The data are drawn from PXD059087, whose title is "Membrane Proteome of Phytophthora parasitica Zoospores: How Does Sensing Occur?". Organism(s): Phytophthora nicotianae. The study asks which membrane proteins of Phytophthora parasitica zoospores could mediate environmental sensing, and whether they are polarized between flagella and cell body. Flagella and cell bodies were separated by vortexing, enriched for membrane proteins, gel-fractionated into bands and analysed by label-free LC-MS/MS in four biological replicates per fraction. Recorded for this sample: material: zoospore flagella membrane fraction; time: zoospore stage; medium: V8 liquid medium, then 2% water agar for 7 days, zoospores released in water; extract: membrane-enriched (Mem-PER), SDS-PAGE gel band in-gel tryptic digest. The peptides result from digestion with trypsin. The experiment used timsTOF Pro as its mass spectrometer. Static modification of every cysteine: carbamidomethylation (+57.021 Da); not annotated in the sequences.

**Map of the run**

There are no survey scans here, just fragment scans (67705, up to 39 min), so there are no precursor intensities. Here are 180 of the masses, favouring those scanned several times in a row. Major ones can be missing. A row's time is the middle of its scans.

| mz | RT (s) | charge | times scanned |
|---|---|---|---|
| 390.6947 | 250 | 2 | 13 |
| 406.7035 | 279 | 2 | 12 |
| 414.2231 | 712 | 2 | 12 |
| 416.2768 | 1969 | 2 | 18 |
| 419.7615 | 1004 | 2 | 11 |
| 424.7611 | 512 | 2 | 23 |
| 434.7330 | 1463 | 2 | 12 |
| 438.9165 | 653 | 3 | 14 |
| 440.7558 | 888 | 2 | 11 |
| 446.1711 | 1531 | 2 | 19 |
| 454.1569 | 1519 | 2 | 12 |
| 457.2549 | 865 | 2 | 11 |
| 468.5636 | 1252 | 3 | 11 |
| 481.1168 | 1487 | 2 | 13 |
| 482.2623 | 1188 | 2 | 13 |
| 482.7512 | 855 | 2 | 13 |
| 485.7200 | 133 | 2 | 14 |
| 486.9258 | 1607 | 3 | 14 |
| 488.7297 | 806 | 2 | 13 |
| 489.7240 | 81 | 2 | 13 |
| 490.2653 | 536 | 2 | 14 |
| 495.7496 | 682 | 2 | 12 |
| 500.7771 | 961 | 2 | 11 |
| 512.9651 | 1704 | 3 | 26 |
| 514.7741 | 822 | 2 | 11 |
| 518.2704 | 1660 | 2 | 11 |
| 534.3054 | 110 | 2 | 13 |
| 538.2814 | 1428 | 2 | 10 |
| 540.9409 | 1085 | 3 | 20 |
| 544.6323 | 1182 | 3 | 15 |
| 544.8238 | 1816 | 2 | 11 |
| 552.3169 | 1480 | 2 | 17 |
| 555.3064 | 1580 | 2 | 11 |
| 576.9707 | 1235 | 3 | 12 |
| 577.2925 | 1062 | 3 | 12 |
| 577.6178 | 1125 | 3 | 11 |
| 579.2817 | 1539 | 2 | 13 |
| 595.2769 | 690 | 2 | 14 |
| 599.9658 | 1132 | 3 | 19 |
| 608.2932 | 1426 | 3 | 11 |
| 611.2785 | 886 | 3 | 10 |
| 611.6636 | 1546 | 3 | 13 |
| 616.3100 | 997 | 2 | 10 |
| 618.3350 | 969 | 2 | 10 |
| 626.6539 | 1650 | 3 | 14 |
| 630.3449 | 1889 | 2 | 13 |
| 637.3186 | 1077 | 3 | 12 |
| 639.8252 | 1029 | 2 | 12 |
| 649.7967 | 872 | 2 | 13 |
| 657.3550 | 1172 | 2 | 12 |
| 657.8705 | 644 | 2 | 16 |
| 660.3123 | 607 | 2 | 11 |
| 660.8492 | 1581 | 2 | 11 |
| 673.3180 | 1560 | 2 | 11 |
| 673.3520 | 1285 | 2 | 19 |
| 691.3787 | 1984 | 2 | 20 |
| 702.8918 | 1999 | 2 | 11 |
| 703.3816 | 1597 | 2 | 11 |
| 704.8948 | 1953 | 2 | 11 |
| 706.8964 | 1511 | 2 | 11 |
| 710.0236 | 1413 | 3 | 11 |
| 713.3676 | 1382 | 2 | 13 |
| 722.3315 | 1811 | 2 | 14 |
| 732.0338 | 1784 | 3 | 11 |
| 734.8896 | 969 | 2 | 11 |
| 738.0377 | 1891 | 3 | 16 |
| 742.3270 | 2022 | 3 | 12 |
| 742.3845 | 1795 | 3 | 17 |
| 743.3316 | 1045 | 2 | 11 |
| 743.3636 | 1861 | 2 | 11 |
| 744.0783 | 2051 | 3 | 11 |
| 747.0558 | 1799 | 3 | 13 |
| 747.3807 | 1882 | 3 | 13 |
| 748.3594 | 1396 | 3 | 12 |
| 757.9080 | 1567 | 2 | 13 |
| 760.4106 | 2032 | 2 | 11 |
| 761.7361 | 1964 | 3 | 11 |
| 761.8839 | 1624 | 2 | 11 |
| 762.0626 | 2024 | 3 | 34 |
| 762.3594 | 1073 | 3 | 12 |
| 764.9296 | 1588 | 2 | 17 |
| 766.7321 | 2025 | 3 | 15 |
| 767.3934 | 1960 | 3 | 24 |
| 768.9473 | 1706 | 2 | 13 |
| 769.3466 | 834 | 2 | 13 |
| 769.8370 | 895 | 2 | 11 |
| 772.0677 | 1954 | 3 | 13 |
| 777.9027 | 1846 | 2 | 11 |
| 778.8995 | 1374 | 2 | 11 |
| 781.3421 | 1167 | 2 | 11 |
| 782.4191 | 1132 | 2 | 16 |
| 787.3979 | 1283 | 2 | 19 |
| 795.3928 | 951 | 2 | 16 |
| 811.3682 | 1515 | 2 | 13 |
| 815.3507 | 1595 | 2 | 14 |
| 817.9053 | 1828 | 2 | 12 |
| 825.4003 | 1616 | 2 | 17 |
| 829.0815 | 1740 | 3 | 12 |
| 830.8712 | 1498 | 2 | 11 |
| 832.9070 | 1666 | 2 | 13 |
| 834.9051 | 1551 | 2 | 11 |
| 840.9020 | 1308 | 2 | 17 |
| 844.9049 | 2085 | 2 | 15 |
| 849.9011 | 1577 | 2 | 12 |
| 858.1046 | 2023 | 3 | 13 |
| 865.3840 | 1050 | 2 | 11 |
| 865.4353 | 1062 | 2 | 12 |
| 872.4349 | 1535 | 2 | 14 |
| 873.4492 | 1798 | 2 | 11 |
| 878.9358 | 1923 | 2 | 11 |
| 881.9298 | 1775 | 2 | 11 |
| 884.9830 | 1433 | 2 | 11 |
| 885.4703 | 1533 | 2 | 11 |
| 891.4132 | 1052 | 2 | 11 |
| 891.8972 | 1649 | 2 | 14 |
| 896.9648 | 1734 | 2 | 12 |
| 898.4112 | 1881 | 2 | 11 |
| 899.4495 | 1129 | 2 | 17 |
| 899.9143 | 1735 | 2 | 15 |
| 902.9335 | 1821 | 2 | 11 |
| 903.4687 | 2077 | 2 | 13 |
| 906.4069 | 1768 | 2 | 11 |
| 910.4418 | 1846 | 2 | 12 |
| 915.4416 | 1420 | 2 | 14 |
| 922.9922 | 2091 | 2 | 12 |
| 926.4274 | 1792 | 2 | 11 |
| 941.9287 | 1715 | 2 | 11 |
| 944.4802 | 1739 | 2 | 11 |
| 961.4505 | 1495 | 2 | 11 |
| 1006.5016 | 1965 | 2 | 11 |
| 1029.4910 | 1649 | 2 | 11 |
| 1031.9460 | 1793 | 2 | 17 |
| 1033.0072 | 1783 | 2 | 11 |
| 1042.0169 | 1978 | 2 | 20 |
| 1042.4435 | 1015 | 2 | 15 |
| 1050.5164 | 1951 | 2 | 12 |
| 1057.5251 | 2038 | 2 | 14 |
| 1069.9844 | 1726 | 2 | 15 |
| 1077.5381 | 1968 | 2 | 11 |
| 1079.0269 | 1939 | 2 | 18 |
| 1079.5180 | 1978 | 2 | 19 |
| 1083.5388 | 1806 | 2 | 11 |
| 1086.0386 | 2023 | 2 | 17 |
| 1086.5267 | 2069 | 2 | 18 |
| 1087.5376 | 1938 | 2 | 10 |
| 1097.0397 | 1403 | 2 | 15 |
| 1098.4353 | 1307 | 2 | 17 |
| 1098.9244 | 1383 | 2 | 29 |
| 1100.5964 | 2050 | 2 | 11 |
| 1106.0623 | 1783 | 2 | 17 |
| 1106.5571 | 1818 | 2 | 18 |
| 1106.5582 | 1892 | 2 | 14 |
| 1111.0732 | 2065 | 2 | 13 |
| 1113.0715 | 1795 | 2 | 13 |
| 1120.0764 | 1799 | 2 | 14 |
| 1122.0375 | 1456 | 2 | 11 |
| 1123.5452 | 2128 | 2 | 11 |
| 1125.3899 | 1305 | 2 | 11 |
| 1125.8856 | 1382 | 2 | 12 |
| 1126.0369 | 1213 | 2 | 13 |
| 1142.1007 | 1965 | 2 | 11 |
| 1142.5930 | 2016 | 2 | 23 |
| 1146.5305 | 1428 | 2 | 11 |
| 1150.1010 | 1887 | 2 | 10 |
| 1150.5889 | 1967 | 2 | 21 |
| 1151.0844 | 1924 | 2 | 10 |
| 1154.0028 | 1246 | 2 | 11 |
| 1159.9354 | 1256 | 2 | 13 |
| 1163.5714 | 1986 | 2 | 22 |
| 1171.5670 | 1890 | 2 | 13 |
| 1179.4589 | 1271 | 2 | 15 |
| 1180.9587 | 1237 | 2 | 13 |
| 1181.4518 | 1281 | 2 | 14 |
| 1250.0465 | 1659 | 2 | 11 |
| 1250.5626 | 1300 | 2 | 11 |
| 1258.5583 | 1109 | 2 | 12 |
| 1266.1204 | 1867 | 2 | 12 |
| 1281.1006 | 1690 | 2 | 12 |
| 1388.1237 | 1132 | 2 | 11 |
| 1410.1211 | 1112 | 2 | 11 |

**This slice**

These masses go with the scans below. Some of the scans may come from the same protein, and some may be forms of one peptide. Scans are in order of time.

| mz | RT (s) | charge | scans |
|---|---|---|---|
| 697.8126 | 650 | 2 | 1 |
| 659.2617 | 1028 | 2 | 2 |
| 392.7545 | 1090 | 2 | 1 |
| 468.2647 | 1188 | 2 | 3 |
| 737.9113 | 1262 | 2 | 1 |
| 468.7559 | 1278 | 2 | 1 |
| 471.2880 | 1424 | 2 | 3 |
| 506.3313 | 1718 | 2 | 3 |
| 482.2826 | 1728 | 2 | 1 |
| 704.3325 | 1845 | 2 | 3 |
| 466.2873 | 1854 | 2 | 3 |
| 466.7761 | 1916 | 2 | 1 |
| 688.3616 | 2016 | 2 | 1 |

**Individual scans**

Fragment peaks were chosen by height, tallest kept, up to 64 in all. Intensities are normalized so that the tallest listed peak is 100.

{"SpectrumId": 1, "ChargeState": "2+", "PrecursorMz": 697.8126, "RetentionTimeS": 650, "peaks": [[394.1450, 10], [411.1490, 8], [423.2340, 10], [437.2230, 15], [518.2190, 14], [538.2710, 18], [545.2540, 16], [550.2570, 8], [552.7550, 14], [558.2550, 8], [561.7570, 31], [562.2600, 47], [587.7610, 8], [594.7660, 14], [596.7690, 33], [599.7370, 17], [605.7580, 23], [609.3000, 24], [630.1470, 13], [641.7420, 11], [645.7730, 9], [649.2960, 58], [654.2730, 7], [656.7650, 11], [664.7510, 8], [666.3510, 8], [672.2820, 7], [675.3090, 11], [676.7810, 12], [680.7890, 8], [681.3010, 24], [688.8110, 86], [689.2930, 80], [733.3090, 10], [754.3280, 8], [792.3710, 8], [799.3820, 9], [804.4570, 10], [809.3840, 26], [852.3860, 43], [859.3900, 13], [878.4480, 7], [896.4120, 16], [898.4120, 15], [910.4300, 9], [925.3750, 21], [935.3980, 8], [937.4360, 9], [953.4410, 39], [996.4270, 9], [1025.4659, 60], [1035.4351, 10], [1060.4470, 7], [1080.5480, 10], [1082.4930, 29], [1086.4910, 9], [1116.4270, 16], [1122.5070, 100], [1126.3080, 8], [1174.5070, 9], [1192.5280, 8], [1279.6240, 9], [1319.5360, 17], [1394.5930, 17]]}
Possible identities:
#1 GNTPESQEEFTR (more likely than not)
Protein: J domain-containing protein (L914_12254, W2N2U1), if the peptide is right
What each peak is: 423.2340 (y3), 552.7550 (y9-H2O^2), 561.7570 (y9^2), 688.8110 (p-H2O^2), 689.2930 (p-NH3^2), 809.3840 (y6), 896.4120 (y7), 1025.4659 (y8), 1122.5070 (y9)

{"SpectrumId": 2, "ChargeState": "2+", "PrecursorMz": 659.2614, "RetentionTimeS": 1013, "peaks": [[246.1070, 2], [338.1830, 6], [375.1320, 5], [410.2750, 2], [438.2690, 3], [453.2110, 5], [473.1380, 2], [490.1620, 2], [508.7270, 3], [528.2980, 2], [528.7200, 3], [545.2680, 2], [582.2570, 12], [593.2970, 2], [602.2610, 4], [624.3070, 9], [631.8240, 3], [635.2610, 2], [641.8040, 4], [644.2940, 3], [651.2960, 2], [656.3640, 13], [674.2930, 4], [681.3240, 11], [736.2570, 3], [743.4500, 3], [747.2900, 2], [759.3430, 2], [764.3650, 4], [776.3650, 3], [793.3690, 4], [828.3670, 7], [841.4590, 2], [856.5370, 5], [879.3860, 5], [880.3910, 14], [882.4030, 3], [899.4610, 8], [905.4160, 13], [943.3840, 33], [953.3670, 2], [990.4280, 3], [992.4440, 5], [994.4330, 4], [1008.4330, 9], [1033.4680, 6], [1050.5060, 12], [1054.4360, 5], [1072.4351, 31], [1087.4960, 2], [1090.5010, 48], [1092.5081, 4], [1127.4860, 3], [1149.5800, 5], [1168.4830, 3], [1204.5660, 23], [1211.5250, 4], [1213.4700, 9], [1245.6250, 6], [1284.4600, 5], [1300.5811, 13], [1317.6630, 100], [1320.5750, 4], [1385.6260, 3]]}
Possible identities: unknown

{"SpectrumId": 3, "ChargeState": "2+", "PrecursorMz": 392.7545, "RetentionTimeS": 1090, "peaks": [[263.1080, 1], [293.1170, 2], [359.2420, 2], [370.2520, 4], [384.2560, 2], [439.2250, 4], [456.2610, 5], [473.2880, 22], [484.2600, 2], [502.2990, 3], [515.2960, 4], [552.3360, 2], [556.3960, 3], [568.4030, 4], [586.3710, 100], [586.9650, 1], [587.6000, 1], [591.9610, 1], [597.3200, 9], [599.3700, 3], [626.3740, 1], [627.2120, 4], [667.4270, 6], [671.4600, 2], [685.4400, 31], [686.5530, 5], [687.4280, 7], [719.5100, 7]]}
Possible identities:
#1 VVLNLAR (highly likely)
Protein: J domain-containing protein (L914_12254, W2N2U1)
What each peak is: 359.2420 (y3), 456.2610 (y4-NH3), 473.2880 (y4), 586.3710 (y5), 685.4400 (y6)

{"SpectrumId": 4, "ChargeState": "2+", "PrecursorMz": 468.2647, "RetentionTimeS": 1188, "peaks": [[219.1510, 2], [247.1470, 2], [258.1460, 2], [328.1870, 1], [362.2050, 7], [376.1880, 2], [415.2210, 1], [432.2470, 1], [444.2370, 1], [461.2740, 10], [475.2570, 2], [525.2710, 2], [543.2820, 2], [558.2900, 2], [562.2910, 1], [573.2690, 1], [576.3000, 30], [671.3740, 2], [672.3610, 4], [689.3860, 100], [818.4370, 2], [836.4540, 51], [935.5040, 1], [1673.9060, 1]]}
Possible identities:
#1 VFLDVSQK (almost certain)
Protein: Lipid-binding serum glycoprotein N-terminal domain-containing protein (L914_04473, W2JG49)
What each peak is: 219.1510 (a2), 247.1470 (b2), 258.1460 (y2-NH3), 328.1870 (LDV internal), 362.2050 (y3), 376.1880 (FLD internal), 415.2210 (LDVS internal), 461.2740 (y4), 475.2570 (b4), 558.2900 (y5-H2O), 576.3000 (y5), 671.3740 (y6-H2O), 672.3610 (y6-NH3), 689.3860 (y6), 818.4370 (y7-H2O), 836.4540 (y7)

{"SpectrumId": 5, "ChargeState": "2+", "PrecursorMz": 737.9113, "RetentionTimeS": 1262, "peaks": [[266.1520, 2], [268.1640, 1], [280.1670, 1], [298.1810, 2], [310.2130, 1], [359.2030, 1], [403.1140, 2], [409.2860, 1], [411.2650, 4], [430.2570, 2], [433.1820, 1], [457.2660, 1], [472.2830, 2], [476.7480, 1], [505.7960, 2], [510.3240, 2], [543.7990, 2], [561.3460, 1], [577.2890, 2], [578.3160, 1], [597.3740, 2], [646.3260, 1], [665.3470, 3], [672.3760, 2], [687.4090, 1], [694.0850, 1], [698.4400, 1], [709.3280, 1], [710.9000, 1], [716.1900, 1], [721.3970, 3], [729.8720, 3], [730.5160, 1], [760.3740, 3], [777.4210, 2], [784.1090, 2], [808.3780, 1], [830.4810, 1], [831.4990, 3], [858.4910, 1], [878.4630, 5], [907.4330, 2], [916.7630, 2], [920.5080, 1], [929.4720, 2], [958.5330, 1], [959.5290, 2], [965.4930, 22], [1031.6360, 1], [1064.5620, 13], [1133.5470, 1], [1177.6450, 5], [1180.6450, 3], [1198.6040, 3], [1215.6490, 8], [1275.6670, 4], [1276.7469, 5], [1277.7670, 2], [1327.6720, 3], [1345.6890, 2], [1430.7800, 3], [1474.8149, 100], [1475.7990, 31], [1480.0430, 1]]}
Possible identities:
#1 TPVLVSTSLQSSQK (highly likely)
Protein: PDZ domain-containing protein (L917_10840, W2KZ47)
What each peak is: 280.1670 (b3-H2O), 298.1810 (b3), 310.2130 (PVL internal), 411.2650 (b4), 510.3240 (b5), 577.2890 (y5), 672.3760 (y6-H2O), 760.3740 (y7-NH3), 777.4210 (y7), 878.4630 (y8), 965.4930 (y9), 1064.5620 (y10), 1177.6450 (y11), 1474.8149 (p)

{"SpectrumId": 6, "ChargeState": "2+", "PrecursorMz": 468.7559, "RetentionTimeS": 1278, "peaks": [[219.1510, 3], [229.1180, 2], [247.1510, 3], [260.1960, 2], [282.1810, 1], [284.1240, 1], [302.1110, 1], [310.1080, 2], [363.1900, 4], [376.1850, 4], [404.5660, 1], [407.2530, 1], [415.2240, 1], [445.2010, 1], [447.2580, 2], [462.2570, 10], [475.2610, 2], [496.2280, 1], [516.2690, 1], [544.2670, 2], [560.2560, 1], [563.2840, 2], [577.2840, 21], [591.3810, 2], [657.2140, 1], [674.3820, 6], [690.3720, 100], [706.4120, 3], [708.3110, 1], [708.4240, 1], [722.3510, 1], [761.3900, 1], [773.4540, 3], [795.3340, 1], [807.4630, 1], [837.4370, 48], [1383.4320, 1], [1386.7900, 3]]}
Against scan 4, this peptide measures about 0.98 Da heavier. The peaks in common include scan 4's b4. Moved by the same mass: that scan's y3 to 363.1900, y4 to 462.2570, y5 to 577.2840, y6 to 690.3720, y7 to 837.4370.
Possible identities:
#1 VFLDVSQ(+0.98)K (highly likely)
Protein: Lipid-binding serum glycoprotein N-terminal domain-containing protein (L914_04473, W2JG49)
What each peak is: 219.1510 (a2), 229.1180 (LD internal), 363.1900 (y3), 415.2240 (LDVS internal), 462.2570 (y4), 475.2610 (b4), 560.2560 (y5-NH3), 577.2840 (y5), 690.3720 (y6), 837.4370 (y7)

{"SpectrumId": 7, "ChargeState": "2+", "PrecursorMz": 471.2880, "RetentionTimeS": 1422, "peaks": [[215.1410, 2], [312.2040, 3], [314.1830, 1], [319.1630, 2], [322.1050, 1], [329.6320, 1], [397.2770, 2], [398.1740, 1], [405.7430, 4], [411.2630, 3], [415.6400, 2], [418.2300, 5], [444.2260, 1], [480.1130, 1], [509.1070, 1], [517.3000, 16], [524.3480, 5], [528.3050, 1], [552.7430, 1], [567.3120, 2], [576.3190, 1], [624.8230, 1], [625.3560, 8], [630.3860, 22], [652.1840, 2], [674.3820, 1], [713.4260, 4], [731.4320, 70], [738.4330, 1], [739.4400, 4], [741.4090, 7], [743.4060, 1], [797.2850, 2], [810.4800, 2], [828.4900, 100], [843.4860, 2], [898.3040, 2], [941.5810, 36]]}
Possible identities:
#1 LPTLVVDGK (almost certain)
Protein: maleylacetoacetate isomerase (AM587_10013512, A0A0W8DWE8)
What each peak is: 215.1410 (TL internal), 319.1630 (y3), 405.7430 (y8-H2O^2), 411.2630 (PTLV internal), 418.2300 (y4), 517.3000 (y5), 524.3480 (b5), 625.3560 (PTLVVD internal), 630.3860 (y6), 713.4260 (y7-H2O), 731.4320 (y7), 738.4330 (b7), 810.4800 (y8-H2O), 828.4900 (y8)

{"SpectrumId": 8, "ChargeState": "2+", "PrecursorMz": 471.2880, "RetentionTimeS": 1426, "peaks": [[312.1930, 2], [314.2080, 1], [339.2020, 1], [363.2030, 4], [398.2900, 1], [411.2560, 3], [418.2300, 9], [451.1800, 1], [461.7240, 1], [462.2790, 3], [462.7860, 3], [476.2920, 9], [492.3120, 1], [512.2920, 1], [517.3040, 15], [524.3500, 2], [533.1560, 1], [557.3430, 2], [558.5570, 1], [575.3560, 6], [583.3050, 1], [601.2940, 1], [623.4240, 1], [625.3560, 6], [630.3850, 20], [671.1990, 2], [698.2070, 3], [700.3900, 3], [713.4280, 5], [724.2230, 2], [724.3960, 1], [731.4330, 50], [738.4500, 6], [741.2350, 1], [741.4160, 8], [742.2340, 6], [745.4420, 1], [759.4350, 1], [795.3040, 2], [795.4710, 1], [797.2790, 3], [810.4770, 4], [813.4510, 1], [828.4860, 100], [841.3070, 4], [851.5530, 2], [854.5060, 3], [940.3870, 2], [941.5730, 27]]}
The same precursor as scan 7 and at about the same time. Shared peaks include that scan's b5, b7, y4, y5, y6, y7 and y8.
Possible identities:
#1 LPTLVVDGK (almost certain)
Protein: maleylacetoacetate isomerase (AM587_10013512, A0A0W8DWE8)
What each peak is: 312.1930 (b3), 314.2080 (TLV internal), 418.2300 (y4), 462.2790 (p-H2O^2), 462.7860 (p-NH3^2), 517.3040 (y5), 524.3500 (b5), 623.4240 (b6), 625.3560 (PTLVVD internal), 630.3850 (y6), 713.4280 (y7-H2O), 731.4330 (y7), 738.4500 (b7), 795.4710 (b8), 810.4770 (y8-H2O), 828.4860 (y8), 941.5730 (p)

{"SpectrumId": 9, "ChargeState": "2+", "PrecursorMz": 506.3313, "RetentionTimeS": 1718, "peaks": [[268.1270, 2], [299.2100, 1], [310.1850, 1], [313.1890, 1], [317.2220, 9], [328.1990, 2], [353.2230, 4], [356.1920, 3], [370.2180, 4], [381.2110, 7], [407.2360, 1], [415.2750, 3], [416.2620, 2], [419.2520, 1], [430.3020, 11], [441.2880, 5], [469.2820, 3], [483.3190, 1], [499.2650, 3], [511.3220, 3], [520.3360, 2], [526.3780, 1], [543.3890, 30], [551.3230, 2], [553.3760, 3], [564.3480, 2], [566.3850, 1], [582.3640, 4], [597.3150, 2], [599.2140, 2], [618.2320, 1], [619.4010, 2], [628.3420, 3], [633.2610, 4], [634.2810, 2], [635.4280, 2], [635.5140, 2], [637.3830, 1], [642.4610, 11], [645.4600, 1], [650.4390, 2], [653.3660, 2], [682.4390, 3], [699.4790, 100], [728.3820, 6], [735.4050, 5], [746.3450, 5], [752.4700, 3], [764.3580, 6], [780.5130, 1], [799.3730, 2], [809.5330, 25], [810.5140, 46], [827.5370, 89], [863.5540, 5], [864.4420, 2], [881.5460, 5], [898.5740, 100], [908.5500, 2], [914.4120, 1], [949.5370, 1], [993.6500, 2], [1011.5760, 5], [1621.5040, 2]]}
Possible identities:
#1 IAQGVLLGLK (almost certain)
Protein: J domain-containing protein (L914_12254, W2N2U1)
What each peak is: 299.2100 (y3-H2O), 313.1890 (b3), 317.2220 (y3), 356.1920 (AQGV internal), 430.3020 (y4), 469.2820 (b5), 543.3890 (y5), 564.3480 (b6-H2O), 582.3640 (b6), 642.4610 (y6), 699.4790 (y7), 752.4700 (b8), 810.5140 (y8-NH3), 827.5370 (y8), 881.5460 (y9-NH3), 898.5740 (y9)

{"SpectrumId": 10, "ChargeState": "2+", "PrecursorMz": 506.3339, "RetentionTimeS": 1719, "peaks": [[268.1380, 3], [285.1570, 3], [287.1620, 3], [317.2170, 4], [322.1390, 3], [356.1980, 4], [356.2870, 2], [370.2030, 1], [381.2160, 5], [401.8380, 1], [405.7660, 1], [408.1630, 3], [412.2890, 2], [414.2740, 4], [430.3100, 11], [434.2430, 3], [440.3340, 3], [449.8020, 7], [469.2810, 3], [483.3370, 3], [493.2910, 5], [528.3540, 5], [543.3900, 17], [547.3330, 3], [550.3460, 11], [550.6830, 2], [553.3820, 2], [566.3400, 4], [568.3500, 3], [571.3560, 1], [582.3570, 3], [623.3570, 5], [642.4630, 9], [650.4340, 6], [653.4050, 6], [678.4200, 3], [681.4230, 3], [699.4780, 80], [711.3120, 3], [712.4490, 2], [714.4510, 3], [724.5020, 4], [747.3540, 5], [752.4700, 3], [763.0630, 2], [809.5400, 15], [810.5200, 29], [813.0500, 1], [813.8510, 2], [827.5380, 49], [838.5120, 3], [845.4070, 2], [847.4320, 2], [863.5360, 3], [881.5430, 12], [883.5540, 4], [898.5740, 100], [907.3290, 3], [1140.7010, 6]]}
Same precursor as scan 9 and at about the same time. Recurring here: scan 9's b8, y3, y4, y5, y6, y7, y8 and y9.
Possible identities:
#1 IAQGVLLGLK (almost certain)
Protein: J domain-containing protein (L914_12254, W2N2U1)
What each peak is: 285.1570 (QGV internal), 317.2170 (y3), 370.2030 (b4), 414.2740 (y8^2), 430.3100 (y4), 469.2810 (b5), 543.3900 (y5), 582.3570 (b6), 642.4630 (y6), 678.4200 (b7-NH3), 699.4780 (y7), 752.4700 (b8), 810.5200 (y8-NH3), 827.5380 (y8), 881.5430 (y9-NH3), 898.5740 (y9)

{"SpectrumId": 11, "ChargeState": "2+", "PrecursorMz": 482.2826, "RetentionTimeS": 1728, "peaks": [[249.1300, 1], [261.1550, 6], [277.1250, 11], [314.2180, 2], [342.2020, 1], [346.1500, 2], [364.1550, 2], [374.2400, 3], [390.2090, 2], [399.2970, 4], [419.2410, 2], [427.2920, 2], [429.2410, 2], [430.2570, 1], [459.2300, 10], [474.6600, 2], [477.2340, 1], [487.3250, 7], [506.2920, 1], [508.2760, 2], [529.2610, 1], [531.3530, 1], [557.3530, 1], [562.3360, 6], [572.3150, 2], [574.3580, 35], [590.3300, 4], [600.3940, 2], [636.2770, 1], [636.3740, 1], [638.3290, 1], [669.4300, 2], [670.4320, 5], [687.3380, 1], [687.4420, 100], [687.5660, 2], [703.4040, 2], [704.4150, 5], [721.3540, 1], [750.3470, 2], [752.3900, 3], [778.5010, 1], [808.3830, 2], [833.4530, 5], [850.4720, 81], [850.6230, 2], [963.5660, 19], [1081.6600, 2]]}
Possible identities:
#1 LM(+31.99)LSLLNK (highly likely)
Protein: Lipid-binding serum glycoprotein N-terminal domain-containing protein (L914_04473, W2JG49)
What each peak is: 249.1300 (a2), 261.1550 (y2), 277.1250 (b2), 364.1550 (M(+31.99)LS internal), 374.2400 (y3), 390.2090 (b3), 427.2920 (LSLL internal), 459.2300 (b4-H2O), 477.2340 (b4), 487.3250 (y4), 572.3150 (b5-H2O), 574.3580 (y5), 590.3300 (b5), 669.4300 (y6-H2O), 687.4420 (y6), 703.4040 (b6), 833.4530 (y7-NH3), 850.4720 (y7)

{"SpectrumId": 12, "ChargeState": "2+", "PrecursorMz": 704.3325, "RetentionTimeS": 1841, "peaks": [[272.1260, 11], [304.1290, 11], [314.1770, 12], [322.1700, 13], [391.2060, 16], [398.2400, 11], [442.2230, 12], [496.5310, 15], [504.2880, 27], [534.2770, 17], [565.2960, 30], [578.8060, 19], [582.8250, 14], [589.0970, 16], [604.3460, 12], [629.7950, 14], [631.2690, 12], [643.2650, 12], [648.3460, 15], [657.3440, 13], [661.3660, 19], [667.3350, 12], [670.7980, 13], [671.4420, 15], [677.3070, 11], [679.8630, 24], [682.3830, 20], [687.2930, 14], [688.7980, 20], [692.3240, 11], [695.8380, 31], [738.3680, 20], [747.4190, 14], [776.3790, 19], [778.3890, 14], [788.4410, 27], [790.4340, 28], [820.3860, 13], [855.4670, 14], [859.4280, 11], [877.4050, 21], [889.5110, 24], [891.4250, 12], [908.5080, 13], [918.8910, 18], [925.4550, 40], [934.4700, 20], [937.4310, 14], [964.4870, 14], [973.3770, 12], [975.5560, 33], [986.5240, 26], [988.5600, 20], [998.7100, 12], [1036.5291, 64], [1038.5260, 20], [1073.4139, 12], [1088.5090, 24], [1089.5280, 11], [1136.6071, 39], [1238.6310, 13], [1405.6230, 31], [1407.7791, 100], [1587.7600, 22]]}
Possible identities: no reliable match

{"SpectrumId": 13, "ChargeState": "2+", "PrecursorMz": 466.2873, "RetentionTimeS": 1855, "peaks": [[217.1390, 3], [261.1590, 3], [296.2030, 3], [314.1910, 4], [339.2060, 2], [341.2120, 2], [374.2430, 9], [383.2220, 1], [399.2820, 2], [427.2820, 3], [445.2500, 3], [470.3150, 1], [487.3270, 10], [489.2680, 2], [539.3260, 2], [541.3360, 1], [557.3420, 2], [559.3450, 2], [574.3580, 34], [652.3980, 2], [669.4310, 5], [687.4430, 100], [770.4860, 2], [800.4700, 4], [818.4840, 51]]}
Compared with scan 11, the neutral mass is about 31.99 Da lighter. Recurring here: that scan's y2, y3, y4, y5 and y6. Moved by the same mass: scan 11's b4 to 445.2500, y7 to 818.4840.
Possible identities:
#1 LMLSLLNK (almost certain)
Protein: Lipid-binding serum glycoprotein N-terminal domain-containing protein (L914_04473, W2JG49)
What each peak is: 217.1390 (a2), 261.1590 (y2), 374.2430 (y3), 445.2500 (b4), 487.3270 (y4), 574.3580 (y5), 669.4310 (y6-H2O), 687.4430 (y6), 800.4700 (y7-H2O), 818.4840 (y7)

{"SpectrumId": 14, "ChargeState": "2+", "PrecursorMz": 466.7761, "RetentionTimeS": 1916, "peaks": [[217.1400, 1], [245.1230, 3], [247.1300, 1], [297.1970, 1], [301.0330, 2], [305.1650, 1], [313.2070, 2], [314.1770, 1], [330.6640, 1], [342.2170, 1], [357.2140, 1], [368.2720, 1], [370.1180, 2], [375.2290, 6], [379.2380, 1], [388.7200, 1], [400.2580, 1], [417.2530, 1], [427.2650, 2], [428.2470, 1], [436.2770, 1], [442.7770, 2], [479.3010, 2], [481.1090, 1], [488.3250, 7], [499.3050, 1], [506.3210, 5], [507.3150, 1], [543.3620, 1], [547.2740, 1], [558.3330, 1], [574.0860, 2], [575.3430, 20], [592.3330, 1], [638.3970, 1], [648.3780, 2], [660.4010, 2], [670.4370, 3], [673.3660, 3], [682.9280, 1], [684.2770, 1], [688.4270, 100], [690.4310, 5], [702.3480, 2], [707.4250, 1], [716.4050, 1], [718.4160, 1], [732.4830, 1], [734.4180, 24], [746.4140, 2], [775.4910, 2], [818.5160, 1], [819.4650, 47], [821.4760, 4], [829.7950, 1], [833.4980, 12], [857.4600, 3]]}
Compared with scan 13, the neutral mass is about 0.98 Da heavier. Shifted by that mass: that scan's y3 to 375.2290, y5 to 575.3430, y6 to 688.4270, y7 to 819.4650.
Possible identities:
#1 LMLSLLN(+0.98)K (highly likely)
Protein: Lipid-binding serum glycoprotein N-terminal domain-containing protein (L914_04473, W2JG49)
What each peak is: 217.1400 (a2), 357.2140 (y3-H2O), 375.2290 (y3), 558.3330 (b5), 575.3430 (y5), 688.4270 (y6), 819.4650 (y7)

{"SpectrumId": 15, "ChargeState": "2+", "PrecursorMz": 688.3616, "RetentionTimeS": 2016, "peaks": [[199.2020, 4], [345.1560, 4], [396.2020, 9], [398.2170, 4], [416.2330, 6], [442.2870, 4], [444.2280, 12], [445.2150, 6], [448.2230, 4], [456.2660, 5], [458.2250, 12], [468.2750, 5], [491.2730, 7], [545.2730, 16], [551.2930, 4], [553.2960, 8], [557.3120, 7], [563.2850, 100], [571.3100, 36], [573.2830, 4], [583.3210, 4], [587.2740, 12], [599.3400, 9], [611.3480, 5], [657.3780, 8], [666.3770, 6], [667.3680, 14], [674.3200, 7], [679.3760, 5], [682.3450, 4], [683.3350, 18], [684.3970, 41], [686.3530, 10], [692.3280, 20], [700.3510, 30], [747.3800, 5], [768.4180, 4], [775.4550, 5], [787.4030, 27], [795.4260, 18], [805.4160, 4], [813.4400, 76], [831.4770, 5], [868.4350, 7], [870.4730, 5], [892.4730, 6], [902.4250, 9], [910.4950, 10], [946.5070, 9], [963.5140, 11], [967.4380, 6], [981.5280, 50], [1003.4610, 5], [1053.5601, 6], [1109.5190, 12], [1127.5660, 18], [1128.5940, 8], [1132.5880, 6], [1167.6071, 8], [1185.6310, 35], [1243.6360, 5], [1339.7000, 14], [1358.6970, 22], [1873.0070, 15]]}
Possible identities:
#1 IIDTQLEPAFGAT (almost certain)
Protein: Lipid-binding serum glycoprotein N-terminal domain-containing protein (L914_04473, W2JG49)
What each peak is: 444.2280 (PAFGA internal), 448.2230 (y5-H2O), 458.2250 (IDTQ internal), 545.2730 (y6-H2O), 553.2960 (b5-H2O), 563.2850 (y6), 571.3100 (b5), 666.3770 (b6-H2O), 667.3680 (b6-NH3), 674.3200 (y7-H2O), 684.3970 (b6), 692.3280 (y7), 787.4030 (y8-H2O), 795.4260 (b7-H2O), 805.4160 (y8), 813.4400 (b7), 892.4730 (b8-H2O), 910.4950 (b8), 963.5140 (b9-H2O), 981.5280 (b9), 1128.5940 (b10), 1167.6071 (b11-H2O), 1185.6310 (b11)

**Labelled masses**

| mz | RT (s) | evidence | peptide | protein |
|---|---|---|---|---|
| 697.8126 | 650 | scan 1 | GNTPESQEEFTR (uncertain) | J domain-containing protein (W2N2U1), if the peptide is right |
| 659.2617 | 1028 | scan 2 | unknown | - |
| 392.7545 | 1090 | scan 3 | VVLNLAR | J domain-containing protein (W2N2U1) |
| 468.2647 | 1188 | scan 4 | VFLDVSQK | Lipid-binding serum glycoprotein N-terminal domain-containing protein (W2JG49) |
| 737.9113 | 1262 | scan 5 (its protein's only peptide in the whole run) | TPVLVSTSLQSSQK | PDZ domain-containing protein (W2KZ47) (rests on one peptide) |
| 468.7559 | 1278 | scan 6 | VFLDVSQ(+0.98)K | Lipid-binding serum glycoprotein N-terminal domain-containing protein (W2JG49) |
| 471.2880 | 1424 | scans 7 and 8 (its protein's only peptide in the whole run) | LPTLVVDGK | maleylacetoacetate isomerase (A0A0W8DWE8) (rests on one peptide) |
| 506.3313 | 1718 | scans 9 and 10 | IAQGVLLGLK | J domain-containing protein (W2N2U1) |
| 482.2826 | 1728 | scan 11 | LM(+31.99)LSLLNK | Lipid-binding serum glycoprotein N-terminal domain-containing protein (W2JG49) |
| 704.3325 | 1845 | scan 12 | unknown | - |
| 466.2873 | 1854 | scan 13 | LMLSLLNK | Lipid-binding serum glycoprotein N-terminal domain-containing protein (W2JG49) |
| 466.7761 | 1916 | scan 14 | LMLSLLN(+0.98)K | Lipid-binding serum glycoprotein N-terminal domain-containing protein (W2JG49) |
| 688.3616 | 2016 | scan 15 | IIDTQLEPAFGAT | Lipid-binding serum glycoprotein N-terminal domain-containing protein (W2JG49) |

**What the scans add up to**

- Scans 3, 9 and 10: 2 peptides of J domain-containing protein (L914_12254, W2N2U1). These scans cover residues 275-291 of its 461 residues. Scan 1 may belong here too.
- Scans 4, 6, 11, 13, 14 and 15: 3 peptides of Lipid-binding serum glycoprotein N-terminal domain-containing protein (L914_04473, W2JG49). These scans cover residues 314-342 of its 344 residues.